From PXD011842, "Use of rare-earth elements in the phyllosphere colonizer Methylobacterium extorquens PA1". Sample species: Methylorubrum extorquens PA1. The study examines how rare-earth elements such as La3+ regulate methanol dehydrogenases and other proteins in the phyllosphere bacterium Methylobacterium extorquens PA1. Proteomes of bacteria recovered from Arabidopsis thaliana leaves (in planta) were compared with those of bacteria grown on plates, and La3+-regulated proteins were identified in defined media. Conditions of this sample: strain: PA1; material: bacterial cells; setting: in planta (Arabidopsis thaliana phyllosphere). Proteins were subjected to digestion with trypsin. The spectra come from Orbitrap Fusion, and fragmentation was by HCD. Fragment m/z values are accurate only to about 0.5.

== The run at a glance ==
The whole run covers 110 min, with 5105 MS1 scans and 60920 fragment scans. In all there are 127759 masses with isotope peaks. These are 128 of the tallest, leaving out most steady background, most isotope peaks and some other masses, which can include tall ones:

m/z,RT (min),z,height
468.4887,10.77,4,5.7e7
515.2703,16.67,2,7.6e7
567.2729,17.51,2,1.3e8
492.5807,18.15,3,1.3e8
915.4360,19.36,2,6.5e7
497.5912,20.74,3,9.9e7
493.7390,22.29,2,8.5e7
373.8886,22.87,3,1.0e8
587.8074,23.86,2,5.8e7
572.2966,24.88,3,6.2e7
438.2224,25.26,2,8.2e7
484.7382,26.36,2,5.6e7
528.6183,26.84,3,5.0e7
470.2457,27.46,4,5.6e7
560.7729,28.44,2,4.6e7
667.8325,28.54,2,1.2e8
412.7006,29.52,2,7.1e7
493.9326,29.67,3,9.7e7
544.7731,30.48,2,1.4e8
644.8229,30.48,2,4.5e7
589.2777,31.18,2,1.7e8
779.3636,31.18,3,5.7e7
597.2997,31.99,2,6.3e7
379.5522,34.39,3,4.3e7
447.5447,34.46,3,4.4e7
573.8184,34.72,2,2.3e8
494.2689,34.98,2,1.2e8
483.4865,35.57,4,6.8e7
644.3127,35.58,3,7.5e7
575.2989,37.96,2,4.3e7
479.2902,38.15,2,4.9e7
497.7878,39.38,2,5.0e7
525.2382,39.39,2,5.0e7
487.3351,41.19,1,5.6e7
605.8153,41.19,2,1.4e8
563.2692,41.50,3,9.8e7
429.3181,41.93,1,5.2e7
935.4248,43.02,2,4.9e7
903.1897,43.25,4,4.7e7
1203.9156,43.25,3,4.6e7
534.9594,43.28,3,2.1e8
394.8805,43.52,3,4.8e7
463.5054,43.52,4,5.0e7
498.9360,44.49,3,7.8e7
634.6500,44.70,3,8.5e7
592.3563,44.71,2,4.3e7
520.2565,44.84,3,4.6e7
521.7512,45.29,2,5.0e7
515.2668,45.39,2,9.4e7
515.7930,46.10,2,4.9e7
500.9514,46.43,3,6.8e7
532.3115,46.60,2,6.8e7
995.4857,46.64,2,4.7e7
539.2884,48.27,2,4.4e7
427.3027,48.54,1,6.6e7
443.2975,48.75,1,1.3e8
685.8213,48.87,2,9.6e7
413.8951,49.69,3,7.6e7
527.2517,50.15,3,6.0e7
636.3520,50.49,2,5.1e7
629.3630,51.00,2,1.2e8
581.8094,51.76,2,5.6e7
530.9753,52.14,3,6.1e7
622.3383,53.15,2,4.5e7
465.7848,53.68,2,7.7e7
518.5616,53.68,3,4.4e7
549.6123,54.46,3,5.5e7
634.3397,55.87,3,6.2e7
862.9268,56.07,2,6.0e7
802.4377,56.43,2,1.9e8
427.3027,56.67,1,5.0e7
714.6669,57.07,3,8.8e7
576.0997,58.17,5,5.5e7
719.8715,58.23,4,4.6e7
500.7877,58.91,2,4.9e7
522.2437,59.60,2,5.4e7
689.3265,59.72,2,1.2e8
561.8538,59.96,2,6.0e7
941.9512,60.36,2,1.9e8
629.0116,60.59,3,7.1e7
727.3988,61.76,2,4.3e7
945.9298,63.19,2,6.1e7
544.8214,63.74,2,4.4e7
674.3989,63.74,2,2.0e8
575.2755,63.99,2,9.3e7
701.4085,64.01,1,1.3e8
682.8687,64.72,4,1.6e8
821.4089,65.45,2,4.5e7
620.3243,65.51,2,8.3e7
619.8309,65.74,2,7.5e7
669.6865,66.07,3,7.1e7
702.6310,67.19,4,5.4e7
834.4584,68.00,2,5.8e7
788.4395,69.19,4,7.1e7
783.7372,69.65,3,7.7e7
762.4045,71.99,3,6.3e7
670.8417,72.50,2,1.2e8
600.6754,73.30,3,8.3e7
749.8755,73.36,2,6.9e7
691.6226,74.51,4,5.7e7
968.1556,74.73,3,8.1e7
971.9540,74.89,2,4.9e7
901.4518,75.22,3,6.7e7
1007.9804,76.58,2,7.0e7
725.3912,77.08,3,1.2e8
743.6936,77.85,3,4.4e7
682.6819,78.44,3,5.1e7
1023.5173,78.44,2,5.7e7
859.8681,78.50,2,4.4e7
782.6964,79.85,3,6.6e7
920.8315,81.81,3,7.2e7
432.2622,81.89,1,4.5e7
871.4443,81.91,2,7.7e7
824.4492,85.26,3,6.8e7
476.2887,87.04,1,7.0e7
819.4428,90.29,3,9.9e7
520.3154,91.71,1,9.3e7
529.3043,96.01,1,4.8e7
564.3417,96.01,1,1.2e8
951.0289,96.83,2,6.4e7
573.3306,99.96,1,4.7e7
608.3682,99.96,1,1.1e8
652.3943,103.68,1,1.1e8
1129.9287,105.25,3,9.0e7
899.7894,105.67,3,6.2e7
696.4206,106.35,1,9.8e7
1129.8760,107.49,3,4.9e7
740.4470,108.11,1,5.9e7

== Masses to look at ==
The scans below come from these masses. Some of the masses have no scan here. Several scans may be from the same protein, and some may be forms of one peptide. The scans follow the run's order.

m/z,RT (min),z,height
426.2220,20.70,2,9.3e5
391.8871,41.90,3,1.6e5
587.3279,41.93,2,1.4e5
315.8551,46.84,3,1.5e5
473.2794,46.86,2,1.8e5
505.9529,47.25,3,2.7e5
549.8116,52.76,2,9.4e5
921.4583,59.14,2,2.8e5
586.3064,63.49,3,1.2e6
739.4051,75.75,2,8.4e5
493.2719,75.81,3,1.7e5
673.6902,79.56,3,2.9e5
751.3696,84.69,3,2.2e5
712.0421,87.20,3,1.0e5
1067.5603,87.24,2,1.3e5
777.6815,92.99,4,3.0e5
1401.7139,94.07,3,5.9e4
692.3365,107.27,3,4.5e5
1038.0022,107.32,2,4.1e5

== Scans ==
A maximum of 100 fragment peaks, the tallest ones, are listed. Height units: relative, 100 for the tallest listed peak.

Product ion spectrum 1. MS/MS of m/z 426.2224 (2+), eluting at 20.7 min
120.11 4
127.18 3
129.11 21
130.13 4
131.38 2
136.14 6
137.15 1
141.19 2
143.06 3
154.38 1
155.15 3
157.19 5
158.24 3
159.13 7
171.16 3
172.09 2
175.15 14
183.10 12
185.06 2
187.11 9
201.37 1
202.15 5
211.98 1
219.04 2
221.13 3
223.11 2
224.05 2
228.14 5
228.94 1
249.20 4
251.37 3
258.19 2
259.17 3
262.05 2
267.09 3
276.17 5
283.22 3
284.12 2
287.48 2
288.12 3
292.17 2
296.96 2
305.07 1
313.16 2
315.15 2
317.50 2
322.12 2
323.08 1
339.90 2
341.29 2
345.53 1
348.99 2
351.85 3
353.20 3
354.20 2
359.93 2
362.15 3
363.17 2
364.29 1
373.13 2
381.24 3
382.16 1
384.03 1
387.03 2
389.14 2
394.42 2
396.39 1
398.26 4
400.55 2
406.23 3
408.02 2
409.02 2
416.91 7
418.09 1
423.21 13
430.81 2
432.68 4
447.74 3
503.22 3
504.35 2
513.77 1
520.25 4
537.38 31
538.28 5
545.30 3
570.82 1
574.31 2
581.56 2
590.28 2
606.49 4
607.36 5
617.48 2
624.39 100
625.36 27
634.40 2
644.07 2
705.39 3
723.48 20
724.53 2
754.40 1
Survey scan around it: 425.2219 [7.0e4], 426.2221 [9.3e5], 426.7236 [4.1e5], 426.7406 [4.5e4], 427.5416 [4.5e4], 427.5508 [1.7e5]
Proposed peptide: GAVSNFTR [near certain, 99%]
From: Short-chain dehydrogenase/reductase SDR (Mchl_1526, B7KS30, Methylorubrum extorquens)
Matched peaks:
- 175.15: y1
- 276.17: y2
- 423.21: y3
- 537.38: y4
- 624.39: y5
- 723.48: y6
- 129.11: b2
- 228.14: b3
- 315.15: b4
- 259.17: y2-NH3
- 406.23: y3-NH3
- 520.25: y4-NH3
- 607.36: y5-NH3
- 705.39: y6-H2O
- 120.11: imm. F
- 538.28: y4 iso1
- 625.36: y5 iso1
- 724.53: y6 iso1

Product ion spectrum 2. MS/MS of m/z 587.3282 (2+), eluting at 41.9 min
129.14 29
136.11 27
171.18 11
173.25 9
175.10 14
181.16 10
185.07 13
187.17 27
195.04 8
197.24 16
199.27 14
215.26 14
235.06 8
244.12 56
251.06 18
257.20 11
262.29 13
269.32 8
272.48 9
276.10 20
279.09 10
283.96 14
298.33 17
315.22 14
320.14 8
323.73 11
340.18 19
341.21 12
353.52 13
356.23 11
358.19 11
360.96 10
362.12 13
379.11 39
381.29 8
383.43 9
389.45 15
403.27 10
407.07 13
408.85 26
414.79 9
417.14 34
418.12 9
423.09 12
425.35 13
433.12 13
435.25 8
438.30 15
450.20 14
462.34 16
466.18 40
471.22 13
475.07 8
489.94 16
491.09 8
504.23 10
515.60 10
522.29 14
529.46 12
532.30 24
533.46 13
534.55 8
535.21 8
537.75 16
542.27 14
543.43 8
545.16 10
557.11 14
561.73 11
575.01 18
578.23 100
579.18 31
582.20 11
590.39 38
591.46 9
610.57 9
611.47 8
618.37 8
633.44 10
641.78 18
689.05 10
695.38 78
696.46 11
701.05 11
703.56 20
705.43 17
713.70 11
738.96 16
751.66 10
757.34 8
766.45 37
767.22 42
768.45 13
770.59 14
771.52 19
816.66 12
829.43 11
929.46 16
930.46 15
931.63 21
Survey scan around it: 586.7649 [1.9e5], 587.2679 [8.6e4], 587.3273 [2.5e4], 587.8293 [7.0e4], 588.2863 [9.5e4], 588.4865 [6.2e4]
Proposed peptide: ELDILKGETR [near certain, 99%]
From: Putative glutathione S-transferase (TK0001_3561, A0A2N9AS77, Methylorubrum extorquens)
Matched peaks:
- 175.10: y1
- 276.10: y2
- 462.34: y4
- 590.39: y5
- 703.56: y6
- 816.66: y7
- 931.63: y8
- 466.18: y8++
- 358.19: b3
- 471.22: b4
- 340.18: b3-H2O
- 215.26: a2
- 578.23: parent-H2O++
- 591.46: y5 iso1

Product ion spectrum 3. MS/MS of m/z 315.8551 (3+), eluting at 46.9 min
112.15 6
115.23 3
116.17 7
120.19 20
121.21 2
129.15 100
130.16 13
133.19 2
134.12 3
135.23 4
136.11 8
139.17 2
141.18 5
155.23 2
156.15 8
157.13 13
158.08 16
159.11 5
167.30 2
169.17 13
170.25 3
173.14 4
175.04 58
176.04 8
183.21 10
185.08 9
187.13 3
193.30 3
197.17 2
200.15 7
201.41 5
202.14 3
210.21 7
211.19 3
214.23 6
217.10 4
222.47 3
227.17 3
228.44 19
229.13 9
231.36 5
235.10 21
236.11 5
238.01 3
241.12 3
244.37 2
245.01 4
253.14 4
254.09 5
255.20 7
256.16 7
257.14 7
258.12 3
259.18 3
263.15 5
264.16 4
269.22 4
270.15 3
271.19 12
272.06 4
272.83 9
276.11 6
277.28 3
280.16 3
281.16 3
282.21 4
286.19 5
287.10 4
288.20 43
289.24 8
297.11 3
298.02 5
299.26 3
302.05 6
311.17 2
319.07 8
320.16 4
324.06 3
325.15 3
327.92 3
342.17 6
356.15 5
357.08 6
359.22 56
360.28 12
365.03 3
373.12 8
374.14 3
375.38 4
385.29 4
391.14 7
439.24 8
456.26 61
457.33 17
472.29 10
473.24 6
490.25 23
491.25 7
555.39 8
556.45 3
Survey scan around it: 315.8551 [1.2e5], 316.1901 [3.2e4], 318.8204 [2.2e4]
Proposed peptide: DFKVPAIR [near certain, 99%]
From: DUF177 domain-containing protein (KEC54_11720, A0AAX3WMM1, Methylorubrum extorquens)
Matched peaks:
- 175.04: y1
- 288.20: y2
- 359.22: y3
- 456.26: y4
- 555.39: y5
- 263.15: b2
- 391.14: b3
- 490.25: b4
- 157.13: y1-H2O
- 158.08: y1-NH3
- 271.19: y2-NH3
- 235.10: a2
- 228.44: y4++ or y6+++
- 120.19: imm. F
- 360.28: y3 iso1
- 457.33: y4 iso1
- 491.25: b4 iso1
- 556.45: y5 iso1

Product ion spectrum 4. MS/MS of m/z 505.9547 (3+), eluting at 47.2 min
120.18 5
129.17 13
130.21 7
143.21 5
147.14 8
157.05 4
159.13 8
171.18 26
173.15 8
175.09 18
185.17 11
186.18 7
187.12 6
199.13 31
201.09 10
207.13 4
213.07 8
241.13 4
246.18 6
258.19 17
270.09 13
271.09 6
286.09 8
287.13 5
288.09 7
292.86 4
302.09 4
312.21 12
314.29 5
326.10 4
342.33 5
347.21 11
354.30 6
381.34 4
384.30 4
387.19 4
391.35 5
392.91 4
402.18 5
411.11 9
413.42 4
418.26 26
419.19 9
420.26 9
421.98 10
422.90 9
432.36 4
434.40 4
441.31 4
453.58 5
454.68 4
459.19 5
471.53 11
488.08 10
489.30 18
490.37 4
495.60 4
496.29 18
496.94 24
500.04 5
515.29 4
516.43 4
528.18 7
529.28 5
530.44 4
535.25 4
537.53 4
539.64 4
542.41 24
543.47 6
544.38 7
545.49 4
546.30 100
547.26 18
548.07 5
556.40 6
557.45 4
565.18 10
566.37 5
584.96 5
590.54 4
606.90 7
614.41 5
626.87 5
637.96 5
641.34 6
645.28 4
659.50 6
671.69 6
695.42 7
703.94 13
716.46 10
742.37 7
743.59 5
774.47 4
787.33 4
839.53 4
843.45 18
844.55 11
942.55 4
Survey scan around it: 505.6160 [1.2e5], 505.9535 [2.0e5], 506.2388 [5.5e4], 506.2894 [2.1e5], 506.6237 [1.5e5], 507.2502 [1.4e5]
Proposed peptide: VVIVTGSGSGIGAATAR [near certain, 99%]
From: Short-chain dehydrogenase/reductase SDR (Mchl_1526, B7KS30, Methylorubrum extorquens)
Matched peaks:
- 175.09: y1
- 246.18: y2
- 347.21: y3
- 418.26: y4
- 489.30: y5
- 546.30: y6
- 716.46: y8
- 402.18: y9++
- 199.13: b2
- 312.21: b3
- 641.34: y7-H2O
- 843.45: y10-NH3
- 420.26: b10-H2O++
- 171.18: a2
- 419.19: y4 iso1
- 490.37: y5 iso1
- 547.26: y6 iso1
- 844.55: y10-NH3 iso1

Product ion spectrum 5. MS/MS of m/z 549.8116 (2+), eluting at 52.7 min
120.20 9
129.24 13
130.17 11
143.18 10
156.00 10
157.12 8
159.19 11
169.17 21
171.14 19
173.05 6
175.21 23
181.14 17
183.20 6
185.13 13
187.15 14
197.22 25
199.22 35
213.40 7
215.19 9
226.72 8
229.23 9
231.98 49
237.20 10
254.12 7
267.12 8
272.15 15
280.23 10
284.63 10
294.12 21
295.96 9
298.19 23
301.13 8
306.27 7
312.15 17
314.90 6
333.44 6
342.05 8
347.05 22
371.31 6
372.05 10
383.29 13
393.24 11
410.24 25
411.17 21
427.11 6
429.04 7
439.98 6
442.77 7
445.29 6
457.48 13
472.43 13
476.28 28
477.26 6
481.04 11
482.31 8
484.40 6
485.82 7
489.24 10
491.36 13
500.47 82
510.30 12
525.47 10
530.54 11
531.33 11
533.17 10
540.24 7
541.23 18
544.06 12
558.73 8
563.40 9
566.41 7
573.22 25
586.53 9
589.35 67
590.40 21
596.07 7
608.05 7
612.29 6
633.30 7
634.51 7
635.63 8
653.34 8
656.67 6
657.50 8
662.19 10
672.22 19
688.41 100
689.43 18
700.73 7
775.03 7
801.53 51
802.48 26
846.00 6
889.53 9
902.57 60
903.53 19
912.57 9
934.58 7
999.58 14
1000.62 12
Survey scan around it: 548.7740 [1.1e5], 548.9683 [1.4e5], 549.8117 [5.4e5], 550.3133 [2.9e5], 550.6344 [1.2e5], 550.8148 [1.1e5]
Proposed peptide: VPTLVLEDGR [near certain, 99%]
From: Putative glutathione S-transferase (TK0001_3561, A0A2N9AS77, Methylorubrum extorquens)
Matched peaks:
- 175.21: y1
- 476.28: y4
- 589.35: y5
- 688.41: y6
- 801.53: y7
- 902.57: y8
- 999.58: y9
- 500.47: y9++
- 197.22: b2
- 298.19: b3
- 510.30: b5
- 215.19: y2-NH3
- 280.23: b3-H2O
- 393.24: b4-H2O
- 169.17: a2
- 383.29: a4
- 477.26: y4 iso1
- 590.40: y5 iso1
- 689.43: y6 iso1
- 802.48: y7 iso1
- 903.53: y8 iso1

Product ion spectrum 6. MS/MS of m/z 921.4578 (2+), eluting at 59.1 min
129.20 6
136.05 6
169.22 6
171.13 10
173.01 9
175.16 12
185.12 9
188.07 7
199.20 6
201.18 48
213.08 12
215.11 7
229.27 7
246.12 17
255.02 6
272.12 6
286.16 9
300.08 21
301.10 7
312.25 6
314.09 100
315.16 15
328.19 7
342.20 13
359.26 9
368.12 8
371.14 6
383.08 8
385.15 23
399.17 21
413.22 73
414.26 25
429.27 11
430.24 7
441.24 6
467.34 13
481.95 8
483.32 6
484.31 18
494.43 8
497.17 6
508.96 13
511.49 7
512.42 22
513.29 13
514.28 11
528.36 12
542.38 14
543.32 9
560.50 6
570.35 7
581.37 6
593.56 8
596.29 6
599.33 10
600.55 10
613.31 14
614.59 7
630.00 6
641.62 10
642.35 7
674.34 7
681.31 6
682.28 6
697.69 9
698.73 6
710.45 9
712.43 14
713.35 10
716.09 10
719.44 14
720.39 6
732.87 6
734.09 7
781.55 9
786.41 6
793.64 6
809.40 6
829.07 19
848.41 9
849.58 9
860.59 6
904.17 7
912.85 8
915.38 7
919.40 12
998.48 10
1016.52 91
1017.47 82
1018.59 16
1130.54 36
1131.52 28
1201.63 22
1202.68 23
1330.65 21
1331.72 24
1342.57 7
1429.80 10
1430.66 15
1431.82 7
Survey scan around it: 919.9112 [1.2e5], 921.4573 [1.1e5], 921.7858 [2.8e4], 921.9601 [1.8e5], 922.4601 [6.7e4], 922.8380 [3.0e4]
Proposed peptide: AEIVVEANPAEC[+57.0215]EALAR [near certain, 99%]
From: DUF177 domain-containing protein (KEC54_11720, A0AAX3WMM1, Methylorubrum extorquens)
Matched peaks:
- 175.16: y1
- 246.12: y2
- 359.26: y3
- 719.44: y6
- 848.41: y7
- 919.40: y8
- 1016.52: y9
- 508.96: y9++
- 1130.54: y10
- 1201.63: y11
- 1330.65: y12
- 1429.80: y13
- 201.18: b2
- 314.09: b3
- 413.22: b4
- 512.42: b5
- 712.43: b7
- 229.27: y2-NH3
- 342.20: y3-NH3
- 542.38: y5-NH3
- 998.48: y9-H2O
- 494.43: b5-H2O
- 809.40: b8-NH3
- 286.16: a3
- 484.31: a5
- 613.31: a6
- 414.26: b4 iso1
- 720.39: y6 iso1
- 1131.52: y10 iso1

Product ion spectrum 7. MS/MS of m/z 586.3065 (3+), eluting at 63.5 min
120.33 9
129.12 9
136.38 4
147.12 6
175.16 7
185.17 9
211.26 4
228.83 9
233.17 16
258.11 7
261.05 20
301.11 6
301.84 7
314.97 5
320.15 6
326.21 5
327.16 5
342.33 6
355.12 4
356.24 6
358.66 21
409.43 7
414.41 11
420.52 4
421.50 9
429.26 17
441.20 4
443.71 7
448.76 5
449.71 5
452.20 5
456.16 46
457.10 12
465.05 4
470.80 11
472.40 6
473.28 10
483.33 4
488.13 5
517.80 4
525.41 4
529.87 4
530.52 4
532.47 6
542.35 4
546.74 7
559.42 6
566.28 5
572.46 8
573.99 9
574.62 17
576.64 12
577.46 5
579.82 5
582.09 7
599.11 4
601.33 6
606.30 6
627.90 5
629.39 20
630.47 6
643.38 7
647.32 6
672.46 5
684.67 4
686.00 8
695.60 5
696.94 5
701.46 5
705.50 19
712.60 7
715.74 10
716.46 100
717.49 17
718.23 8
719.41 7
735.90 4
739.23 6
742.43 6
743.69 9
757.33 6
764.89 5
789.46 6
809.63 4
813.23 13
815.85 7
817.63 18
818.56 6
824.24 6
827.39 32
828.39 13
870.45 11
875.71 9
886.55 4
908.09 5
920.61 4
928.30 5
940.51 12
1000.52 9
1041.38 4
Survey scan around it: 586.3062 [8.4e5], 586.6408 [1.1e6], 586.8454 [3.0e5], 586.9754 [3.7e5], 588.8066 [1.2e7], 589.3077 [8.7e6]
Proposed peptide: LAHEGGFDLTPYPALR [near certain, 99%]
From: Putative glutathione S-transferase (TK0001_3561, A0A2N9AS77, Methylorubrum extorquens)
Matched peaks:
- 175.16: y1
- 456.16: y4
- 228.83: y4++
- 716.46: y6
- 358.66: y6++
- 817.63: y7
- 185.17: b2
- 827.39: b8
- 414.41: b8++
- 940.51: b9
- 470.80: b9++
- 457.10: y4 iso1
- 717.49: y6 iso1
- 818.56: y7 iso1
- 828.39: b8 iso1

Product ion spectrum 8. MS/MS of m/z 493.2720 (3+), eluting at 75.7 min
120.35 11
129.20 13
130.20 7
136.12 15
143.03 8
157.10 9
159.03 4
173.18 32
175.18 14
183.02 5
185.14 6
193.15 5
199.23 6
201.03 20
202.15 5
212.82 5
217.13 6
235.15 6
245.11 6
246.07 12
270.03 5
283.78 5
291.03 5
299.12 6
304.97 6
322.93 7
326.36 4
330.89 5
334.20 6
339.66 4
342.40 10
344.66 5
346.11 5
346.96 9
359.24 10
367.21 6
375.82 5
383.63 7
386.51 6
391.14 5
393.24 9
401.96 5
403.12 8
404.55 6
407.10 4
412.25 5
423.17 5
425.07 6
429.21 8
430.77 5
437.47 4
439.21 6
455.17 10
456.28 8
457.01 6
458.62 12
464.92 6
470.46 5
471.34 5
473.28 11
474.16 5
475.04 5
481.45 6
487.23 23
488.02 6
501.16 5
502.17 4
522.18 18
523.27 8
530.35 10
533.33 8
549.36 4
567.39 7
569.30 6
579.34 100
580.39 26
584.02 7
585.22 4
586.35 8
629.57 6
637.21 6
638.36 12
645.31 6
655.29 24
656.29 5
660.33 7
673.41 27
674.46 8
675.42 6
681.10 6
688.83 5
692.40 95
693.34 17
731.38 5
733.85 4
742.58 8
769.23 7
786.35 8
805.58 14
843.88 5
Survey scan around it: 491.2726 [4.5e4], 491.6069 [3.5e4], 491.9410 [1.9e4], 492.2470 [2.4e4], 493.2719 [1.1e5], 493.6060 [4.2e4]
Proposed peptide: SLAESNAIIGYLAR [near certain, 99%]
From: Putative glutathione S-transferase (TK0001_3561, A0A2N9AS77, Methylorubrum extorquens)
Matched peaks:
- 175.18: y1
- 246.07: y2
- 359.24: y3
- 522.18: y4
- 579.34: y5
- 692.40: y6
- 346.96: y6++
- 805.58: y7
- 403.12: y7++
- 201.03: b2
- 673.41: b7
- 786.35: b8
- 157.10: y1-H2O
- 530.35: y10-H2O++
- 655.29: b7-H2O
- 173.18: a2
- 136.12: imm. Y
- 523.27: y4 iso1
- 580.39: y5 iso1
- 656.29: b7-H2O iso1
- 693.34: y6 iso1

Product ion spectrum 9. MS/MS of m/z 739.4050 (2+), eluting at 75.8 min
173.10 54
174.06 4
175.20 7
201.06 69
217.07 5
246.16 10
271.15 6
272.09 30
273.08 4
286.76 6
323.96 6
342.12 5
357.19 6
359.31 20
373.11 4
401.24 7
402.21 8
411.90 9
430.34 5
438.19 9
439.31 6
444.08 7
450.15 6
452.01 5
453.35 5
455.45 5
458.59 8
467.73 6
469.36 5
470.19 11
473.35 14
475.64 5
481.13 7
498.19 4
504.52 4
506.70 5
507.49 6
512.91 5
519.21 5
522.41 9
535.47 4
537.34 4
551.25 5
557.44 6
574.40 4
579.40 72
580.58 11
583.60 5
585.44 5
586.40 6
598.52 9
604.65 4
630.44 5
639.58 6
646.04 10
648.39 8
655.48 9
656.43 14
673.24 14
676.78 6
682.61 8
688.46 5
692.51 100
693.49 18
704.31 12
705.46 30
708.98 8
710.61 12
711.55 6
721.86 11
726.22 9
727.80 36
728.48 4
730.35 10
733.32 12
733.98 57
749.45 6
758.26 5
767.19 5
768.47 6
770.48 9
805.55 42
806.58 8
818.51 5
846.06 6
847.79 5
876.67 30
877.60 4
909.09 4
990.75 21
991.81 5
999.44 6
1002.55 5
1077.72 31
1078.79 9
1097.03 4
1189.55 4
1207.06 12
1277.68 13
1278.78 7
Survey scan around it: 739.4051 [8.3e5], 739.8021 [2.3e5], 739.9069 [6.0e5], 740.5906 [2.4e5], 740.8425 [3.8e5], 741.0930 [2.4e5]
Same neutral mass as scan 8, in a different charge state and at about the same time. Recurring here: scan 8's b7, y1, y2, y3, y4, y5, y6 and y7.
Proposed peptide: SLAESNAIIGYLAR [near certain, 99%]
From: Putative glutathione S-transferase (TK0001_3561, A0A2N9AS77, Methylorubrum extorquens)
Matched peaks:
- 175.20: y1
- 246.16: y2
- 359.31: y3
- 522.41: y4
- 579.40: y5
- 692.51: y6
- 805.55: y7
- 876.67: y8
- 990.75: y9
- 1077.72: y10
- 1277.68: y12
- 201.06: b2
- 272.09: b3
- 401.24: b4
- 673.24: b7
- 470.19: b5-H2O
- 585.44: b6-NH3
- 655.48: b7-H2O
- 656.43: b7-NH3
- 768.47: b8-H2O
- 173.10: a2
- 574.40: a6
- 730.35: parent-H2O++
- 580.58: y5 iso1
- 693.49: y6 iso1
- 806.58: y7 iso1
- 877.60: y8 iso1
- 991.81: y9 iso1
- 1078.79: y10 iso1
- 1278.78: y12 iso1

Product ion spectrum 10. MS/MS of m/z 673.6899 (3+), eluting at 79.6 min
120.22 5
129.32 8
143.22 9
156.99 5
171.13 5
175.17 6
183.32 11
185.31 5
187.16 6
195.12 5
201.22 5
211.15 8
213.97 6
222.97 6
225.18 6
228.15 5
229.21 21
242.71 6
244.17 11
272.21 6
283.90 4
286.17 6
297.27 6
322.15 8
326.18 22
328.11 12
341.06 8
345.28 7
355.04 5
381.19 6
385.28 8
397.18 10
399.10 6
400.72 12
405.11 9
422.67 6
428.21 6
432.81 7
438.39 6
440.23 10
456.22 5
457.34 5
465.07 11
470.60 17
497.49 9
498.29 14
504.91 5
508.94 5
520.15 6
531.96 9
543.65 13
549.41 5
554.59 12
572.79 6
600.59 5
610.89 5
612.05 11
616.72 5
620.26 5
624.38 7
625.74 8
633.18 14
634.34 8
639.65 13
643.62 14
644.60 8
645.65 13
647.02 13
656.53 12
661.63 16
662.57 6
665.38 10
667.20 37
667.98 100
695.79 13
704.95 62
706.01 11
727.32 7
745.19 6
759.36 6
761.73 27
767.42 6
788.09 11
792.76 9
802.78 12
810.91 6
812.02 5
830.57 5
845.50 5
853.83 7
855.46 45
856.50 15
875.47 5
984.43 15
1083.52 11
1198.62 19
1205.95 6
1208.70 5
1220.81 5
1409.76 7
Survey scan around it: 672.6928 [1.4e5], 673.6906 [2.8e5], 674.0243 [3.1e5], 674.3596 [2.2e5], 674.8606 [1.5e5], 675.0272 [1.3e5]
Proposed peptide: LGVEVIPLDVEPDHSFPR [near certain, 99%]
From: Phosphomannomutase/phosphoglucomutase (KEC54_23145, A0AAX3WEF5, Methylorubrum extorquens)
Matched peaks:
- 175.17: y1
- 272.21: y2
- 322.15: y5++
- 855.46: y7
- 428.21: y7++
- 984.43: y8
- 1083.52: y9
- 1198.62: y10
- 656.53: y11++
- 704.95: y12++
- 470.60: y12+++
- 761.73: y13++
- 810.91: y14++
- 875.47: y15++
- 171.13: b2
- 498.29: b5
- 143.22: a2
- 667.98: parent-H2O+++
- 120.22: imm. F
- 856.50: y7 iso1

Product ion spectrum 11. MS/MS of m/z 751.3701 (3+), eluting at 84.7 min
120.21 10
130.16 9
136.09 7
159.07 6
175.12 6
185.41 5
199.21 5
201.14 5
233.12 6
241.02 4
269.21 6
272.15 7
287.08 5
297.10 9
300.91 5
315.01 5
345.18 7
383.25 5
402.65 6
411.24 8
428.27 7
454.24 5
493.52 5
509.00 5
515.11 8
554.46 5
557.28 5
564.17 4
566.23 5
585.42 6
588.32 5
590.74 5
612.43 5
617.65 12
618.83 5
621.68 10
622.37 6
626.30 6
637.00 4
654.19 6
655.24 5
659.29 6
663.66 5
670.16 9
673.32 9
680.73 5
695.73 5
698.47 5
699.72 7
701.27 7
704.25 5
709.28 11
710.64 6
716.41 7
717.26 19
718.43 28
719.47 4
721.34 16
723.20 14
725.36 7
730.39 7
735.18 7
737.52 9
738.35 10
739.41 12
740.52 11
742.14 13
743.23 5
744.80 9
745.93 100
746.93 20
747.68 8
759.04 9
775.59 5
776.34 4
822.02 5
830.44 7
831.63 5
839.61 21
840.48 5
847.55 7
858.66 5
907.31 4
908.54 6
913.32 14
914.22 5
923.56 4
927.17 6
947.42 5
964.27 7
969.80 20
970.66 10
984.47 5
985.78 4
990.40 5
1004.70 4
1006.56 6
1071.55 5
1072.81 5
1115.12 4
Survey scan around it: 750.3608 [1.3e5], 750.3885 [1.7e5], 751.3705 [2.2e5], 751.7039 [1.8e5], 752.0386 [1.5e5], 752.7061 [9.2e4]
Proposed peptide: QWLFWEQYSHEPYIAVR [near certain, 99%]
From: Putative glutathione S-transferase (TK0001_3561, A0A2N9AS77, Methylorubrum extorquens)
Matched peaks:
- 175.12: y1
- 345.18: y3
- 718.43: y6
- 847.55: y7
- 984.47: y8
- 1071.55: y9
- 617.65: y10++
- 839.61: y13++
- 913.32: y14++
- 969.80: y15++
- 315.01: b2
- 428.27: b3
- 737.52: y12-H2O++
- 297.10: b2-H2O
- 759.04: b11-H2O++
- 120.21: imm. F
- 136.09: imm. Y
- 159.07: imm. W
- 719.47: y6 iso1

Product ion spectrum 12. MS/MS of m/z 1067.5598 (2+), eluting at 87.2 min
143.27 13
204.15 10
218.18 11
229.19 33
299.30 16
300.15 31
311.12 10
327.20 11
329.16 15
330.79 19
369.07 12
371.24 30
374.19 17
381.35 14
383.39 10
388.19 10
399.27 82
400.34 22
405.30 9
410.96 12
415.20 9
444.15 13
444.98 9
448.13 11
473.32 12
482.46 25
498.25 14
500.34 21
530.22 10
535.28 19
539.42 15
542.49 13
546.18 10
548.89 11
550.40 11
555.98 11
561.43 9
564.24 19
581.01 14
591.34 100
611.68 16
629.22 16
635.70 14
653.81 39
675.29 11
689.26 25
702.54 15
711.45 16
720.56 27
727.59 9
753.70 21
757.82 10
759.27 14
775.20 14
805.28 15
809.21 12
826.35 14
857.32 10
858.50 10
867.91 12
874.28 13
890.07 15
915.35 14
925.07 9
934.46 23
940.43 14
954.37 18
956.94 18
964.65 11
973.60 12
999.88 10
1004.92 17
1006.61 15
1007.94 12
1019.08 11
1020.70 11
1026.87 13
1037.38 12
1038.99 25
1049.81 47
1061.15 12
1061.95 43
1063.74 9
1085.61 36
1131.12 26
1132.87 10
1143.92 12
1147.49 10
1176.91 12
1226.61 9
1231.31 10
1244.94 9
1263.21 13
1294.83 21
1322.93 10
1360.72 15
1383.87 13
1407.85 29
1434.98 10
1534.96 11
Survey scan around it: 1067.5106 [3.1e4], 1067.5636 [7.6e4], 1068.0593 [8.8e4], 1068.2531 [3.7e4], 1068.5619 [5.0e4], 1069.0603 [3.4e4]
Proposed peptide: VEAVVTQIC[+57.0215]TVTLEPFEAK [near certain, 99%]
From: DUF177 domain-containing protein (KEC54_11720, A0AAX3WMM1, Methylorubrum extorquens)
Matched peaks:
- 218.18: y2
- 591.34: y5
- 720.56: y6
- 934.46: y8
- 1294.83: y11
- 1407.85: y12
- 229.19: b2
- 300.15: b3
- 399.27: b4
- 498.25: b5
- 727.59: b7
- 381.35: b4-H2O
- 371.24: a4
- 400.34: b4 iso1

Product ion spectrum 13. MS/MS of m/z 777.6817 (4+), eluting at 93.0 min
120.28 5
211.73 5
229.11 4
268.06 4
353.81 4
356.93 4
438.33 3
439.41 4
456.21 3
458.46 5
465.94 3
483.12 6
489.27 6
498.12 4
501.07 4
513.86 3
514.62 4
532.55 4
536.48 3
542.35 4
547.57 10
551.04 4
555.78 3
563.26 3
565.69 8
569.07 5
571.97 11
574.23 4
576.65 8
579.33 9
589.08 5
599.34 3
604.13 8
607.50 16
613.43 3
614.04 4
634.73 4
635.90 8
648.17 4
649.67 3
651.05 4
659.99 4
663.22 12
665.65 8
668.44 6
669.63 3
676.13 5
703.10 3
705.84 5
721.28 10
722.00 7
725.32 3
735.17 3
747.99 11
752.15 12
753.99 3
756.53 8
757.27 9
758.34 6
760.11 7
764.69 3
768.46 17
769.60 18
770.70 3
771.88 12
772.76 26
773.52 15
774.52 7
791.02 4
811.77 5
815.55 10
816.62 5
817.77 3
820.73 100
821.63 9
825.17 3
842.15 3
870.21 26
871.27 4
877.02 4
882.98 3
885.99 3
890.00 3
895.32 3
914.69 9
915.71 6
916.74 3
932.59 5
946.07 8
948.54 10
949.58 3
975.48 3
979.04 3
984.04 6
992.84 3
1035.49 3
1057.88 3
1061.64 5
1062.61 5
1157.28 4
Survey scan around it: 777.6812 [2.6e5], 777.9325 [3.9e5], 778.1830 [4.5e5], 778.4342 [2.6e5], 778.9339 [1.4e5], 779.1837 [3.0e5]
Proposed peptide: FGRLDILVNNAGVVPTGPLLEASVADWRK [near certain, 99%]
From: Short-chain dehydrogenase/reductase SDR (Mchl_1526, B7KS30, Methylorubrum extorquens)
Matched peaks:
- 489.27: y3
- 604.13: y4
- 932.59: y8
- 1061.64: y9
- 771.88: y14++
- 820.73: y15++
- 547.57: y15+++
- 870.21: y16++
- 815.55: b7
- 914.69: b8
- 571.97: b10++
- 635.90: b12++
- 756.53: y6-H2O
- 607.50: b11++ or y17-H2O+++
- 816.62: b7 iso1
- 915.71: b8 iso1

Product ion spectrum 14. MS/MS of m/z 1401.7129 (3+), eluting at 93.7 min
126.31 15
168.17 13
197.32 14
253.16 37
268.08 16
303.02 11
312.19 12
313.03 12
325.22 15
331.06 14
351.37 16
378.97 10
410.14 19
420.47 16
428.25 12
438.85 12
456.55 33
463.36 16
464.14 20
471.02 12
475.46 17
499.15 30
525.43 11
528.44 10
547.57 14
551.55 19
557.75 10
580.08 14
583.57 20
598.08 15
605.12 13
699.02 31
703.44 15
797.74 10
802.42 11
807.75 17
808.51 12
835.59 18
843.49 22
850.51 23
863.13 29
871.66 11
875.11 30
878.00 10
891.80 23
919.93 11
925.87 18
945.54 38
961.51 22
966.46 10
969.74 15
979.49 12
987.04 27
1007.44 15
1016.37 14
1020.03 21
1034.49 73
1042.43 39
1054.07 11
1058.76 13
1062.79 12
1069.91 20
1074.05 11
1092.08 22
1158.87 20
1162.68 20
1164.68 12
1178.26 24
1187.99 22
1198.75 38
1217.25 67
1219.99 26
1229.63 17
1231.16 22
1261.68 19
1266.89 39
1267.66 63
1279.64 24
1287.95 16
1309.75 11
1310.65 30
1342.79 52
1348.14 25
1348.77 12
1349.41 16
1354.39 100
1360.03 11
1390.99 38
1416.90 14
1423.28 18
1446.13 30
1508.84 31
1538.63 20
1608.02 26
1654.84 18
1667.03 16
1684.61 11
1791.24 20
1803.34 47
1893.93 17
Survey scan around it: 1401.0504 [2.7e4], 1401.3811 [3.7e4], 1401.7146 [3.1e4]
Proposed peptide: unidentified

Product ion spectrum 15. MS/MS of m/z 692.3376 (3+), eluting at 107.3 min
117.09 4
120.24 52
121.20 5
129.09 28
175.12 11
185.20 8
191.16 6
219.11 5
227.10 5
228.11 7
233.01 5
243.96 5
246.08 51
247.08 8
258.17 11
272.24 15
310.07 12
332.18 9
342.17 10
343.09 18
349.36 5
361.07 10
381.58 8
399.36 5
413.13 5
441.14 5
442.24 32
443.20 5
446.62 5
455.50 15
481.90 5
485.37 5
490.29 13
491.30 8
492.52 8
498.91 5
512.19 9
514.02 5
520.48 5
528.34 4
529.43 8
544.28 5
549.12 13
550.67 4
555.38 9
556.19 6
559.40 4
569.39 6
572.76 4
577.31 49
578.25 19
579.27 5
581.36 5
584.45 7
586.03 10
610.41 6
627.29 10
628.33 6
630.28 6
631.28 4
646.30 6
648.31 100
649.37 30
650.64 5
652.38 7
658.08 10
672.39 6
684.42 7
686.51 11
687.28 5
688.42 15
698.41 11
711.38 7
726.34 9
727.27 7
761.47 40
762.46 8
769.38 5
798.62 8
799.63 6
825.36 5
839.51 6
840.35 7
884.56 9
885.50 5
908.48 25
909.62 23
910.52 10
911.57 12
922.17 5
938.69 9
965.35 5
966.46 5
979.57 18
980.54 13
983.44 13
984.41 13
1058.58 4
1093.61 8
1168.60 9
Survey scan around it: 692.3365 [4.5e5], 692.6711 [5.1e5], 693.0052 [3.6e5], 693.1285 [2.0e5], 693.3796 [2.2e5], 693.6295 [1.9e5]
Proposed peptide: GAEPDEVADVIAFLASEDAR [near certain, 99%]
From: Short-chain dehydrogenase/reductase SDR (Mchl_1526, B7KS30, Methylorubrum extorquens)
Matched peaks:
- 175.12: y1
- 246.08: y2
- 490.29: y4
- 577.31: y5
- 648.31: y6
- 761.47: y7
- 908.48: y8
- 979.57: y9
- 129.09: b2
- 258.17: b3
- 698.41: b7
- 769.38: b8
- 983.44: b10
- 549.12: b11++
- 584.45: b12++
- 658.08: b13++
- 630.28: y6-H2O
- 442.24: a5
- 686.51: parent-H2O+++
- 120.24: imm. F
- 578.25: y5 iso1
- 649.37: y6 iso1
- 762.46: y7 iso1
- 980.54: y9 iso1

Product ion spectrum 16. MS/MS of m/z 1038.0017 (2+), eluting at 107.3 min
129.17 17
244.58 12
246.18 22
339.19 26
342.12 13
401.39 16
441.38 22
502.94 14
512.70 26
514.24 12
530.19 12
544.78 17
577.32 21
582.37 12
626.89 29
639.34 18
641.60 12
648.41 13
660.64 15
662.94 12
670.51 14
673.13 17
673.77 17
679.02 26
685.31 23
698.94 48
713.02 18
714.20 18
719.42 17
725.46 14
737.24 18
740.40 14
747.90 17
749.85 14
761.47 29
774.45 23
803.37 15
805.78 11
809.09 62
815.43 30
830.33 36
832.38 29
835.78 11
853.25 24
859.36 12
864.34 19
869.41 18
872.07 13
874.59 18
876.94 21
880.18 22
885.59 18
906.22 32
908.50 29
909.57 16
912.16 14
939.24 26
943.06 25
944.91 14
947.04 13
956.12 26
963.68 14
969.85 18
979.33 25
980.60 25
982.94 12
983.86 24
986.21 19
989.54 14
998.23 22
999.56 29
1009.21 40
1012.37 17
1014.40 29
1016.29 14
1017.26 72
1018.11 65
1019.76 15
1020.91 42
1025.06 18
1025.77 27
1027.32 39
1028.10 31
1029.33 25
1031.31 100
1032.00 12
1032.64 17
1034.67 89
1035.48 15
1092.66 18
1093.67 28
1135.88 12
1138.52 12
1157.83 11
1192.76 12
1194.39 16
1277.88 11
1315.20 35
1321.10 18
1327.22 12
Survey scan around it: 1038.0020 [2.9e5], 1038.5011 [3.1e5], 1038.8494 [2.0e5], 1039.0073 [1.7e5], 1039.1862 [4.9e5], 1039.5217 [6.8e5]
The same neutral mass as scan 15, in a different charge state and at about the same time. The peaks in common include that scan's b2, y2, y5, y6, y7, y8 and y9.
Proposed peptide: GAEPDEVADVIAFLASEDAR [very likely, 90%]
From: Short-chain dehydrogenase/reductase SDR (Mchl_1526, B7KS30, Methylorubrum extorquens)
Matched peaks:
- 246.18: y2
- 577.32: y5
- 648.41: y6
- 761.47: y7
- 908.50: y8
- 979.33: y9
- 1092.66: y10
- 129.17: b2
- 909.57: y8 iso1

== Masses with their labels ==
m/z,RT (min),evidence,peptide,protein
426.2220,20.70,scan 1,GAVSNFTR,Short-chain dehydrogenase/reductase SDR (B7KS30)
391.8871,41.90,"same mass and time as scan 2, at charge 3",ELDILKGETR,Putative glutathione S-transferase (A0A2N9AS77)
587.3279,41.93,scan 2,ELDILKGETR,Putative glutathione S-transferase (A0A2N9AS77)
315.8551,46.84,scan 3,DFKVPAIR,DUF177 domain-containing protein (A0AAX3WMM1)
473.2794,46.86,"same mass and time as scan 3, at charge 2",DFKVPAIR,DUF177 domain-containing protein (A0AAX3WMM1)
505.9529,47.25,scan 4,VVIVTGSGSGIGAATAR,Short-chain dehydrogenase/reductase SDR (B7KS30)
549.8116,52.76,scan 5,VPTLVLEDGR,Putative glutathione S-transferase (A0A2N9AS77)
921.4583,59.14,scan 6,AEIVVEANPAEC[+57.0215]EALAR,DUF177 domain-containing protein (A0AAX3WMM1)
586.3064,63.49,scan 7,LAHEGGFDLTPYPALR,Putative glutathione S-transferase (A0A2N9AS77)
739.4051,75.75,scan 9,SLAESNAIIGYLAR,Putative glutathione S-transferase (A0A2N9AS77)
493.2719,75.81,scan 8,SLAESNAIIGYLAR,Putative glutathione S-transferase (A0A2N9AS77)
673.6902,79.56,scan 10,LGVEVIPLDVEPDHSFPR,Phosphomannomutase/phosphoglucomutase (A0AAX3WEF5)
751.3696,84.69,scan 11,QWLFWEQYSHEPYIAVR,Putative glutathione S-transferase (A0A2N9AS77)
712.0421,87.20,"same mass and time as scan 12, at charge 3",VEAVVTQIC[+57.0215]TVTLEPFEAK,DUF177 domain-containing protein (A0AAX3WMM1)
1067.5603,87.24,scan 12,VEAVVTQIC[+57.0215]TVTLEPFEAK,DUF177 domain-containing protein (A0AAX3WMM1)
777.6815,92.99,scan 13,FGRLDILVNNAGVVPTGPLLEASVADWRK,Short-chain dehydrogenase/reductase SDR (B7KS30)
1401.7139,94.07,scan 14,not assigned,-
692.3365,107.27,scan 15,GAEPDEVADVIAFLASEDAR,Short-chain dehydrogenase/reductase SDR (B7KS30)
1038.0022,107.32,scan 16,GAEPDEVADVIAFLASEDAR,Short-chain dehydrogenase/reductase SDR (B7KS30)

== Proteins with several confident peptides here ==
- Scans 1, 4, 13, 15 and 16: 4 peptides of Short-chain dehydrogenase/reductase SDR (Mchl_1526, B7KS30, Methylorubrum extorquens). These scans cover residues 8-24, 79-107, 157-164 and 212-231 of its 254 residues.
- Scans 2, 5, 7, 8, 9 and 11: 5 peptides of Putative glutathione S-transferase (TK0001_3561, A0A2N9AS77, Methylorubrum extorquens). These scans cover residues 31-40, 53-76, 93-109 and 166-181 of its 195 residues.
- Scans 3, 6 and 12: 3 peptides of DUF177 domain-containing protein (KEC54_11720, A0AAX3WMM1, Methylorubrum extorquens). These scans cover residues 23-47 and 68-86 of its 172 residues.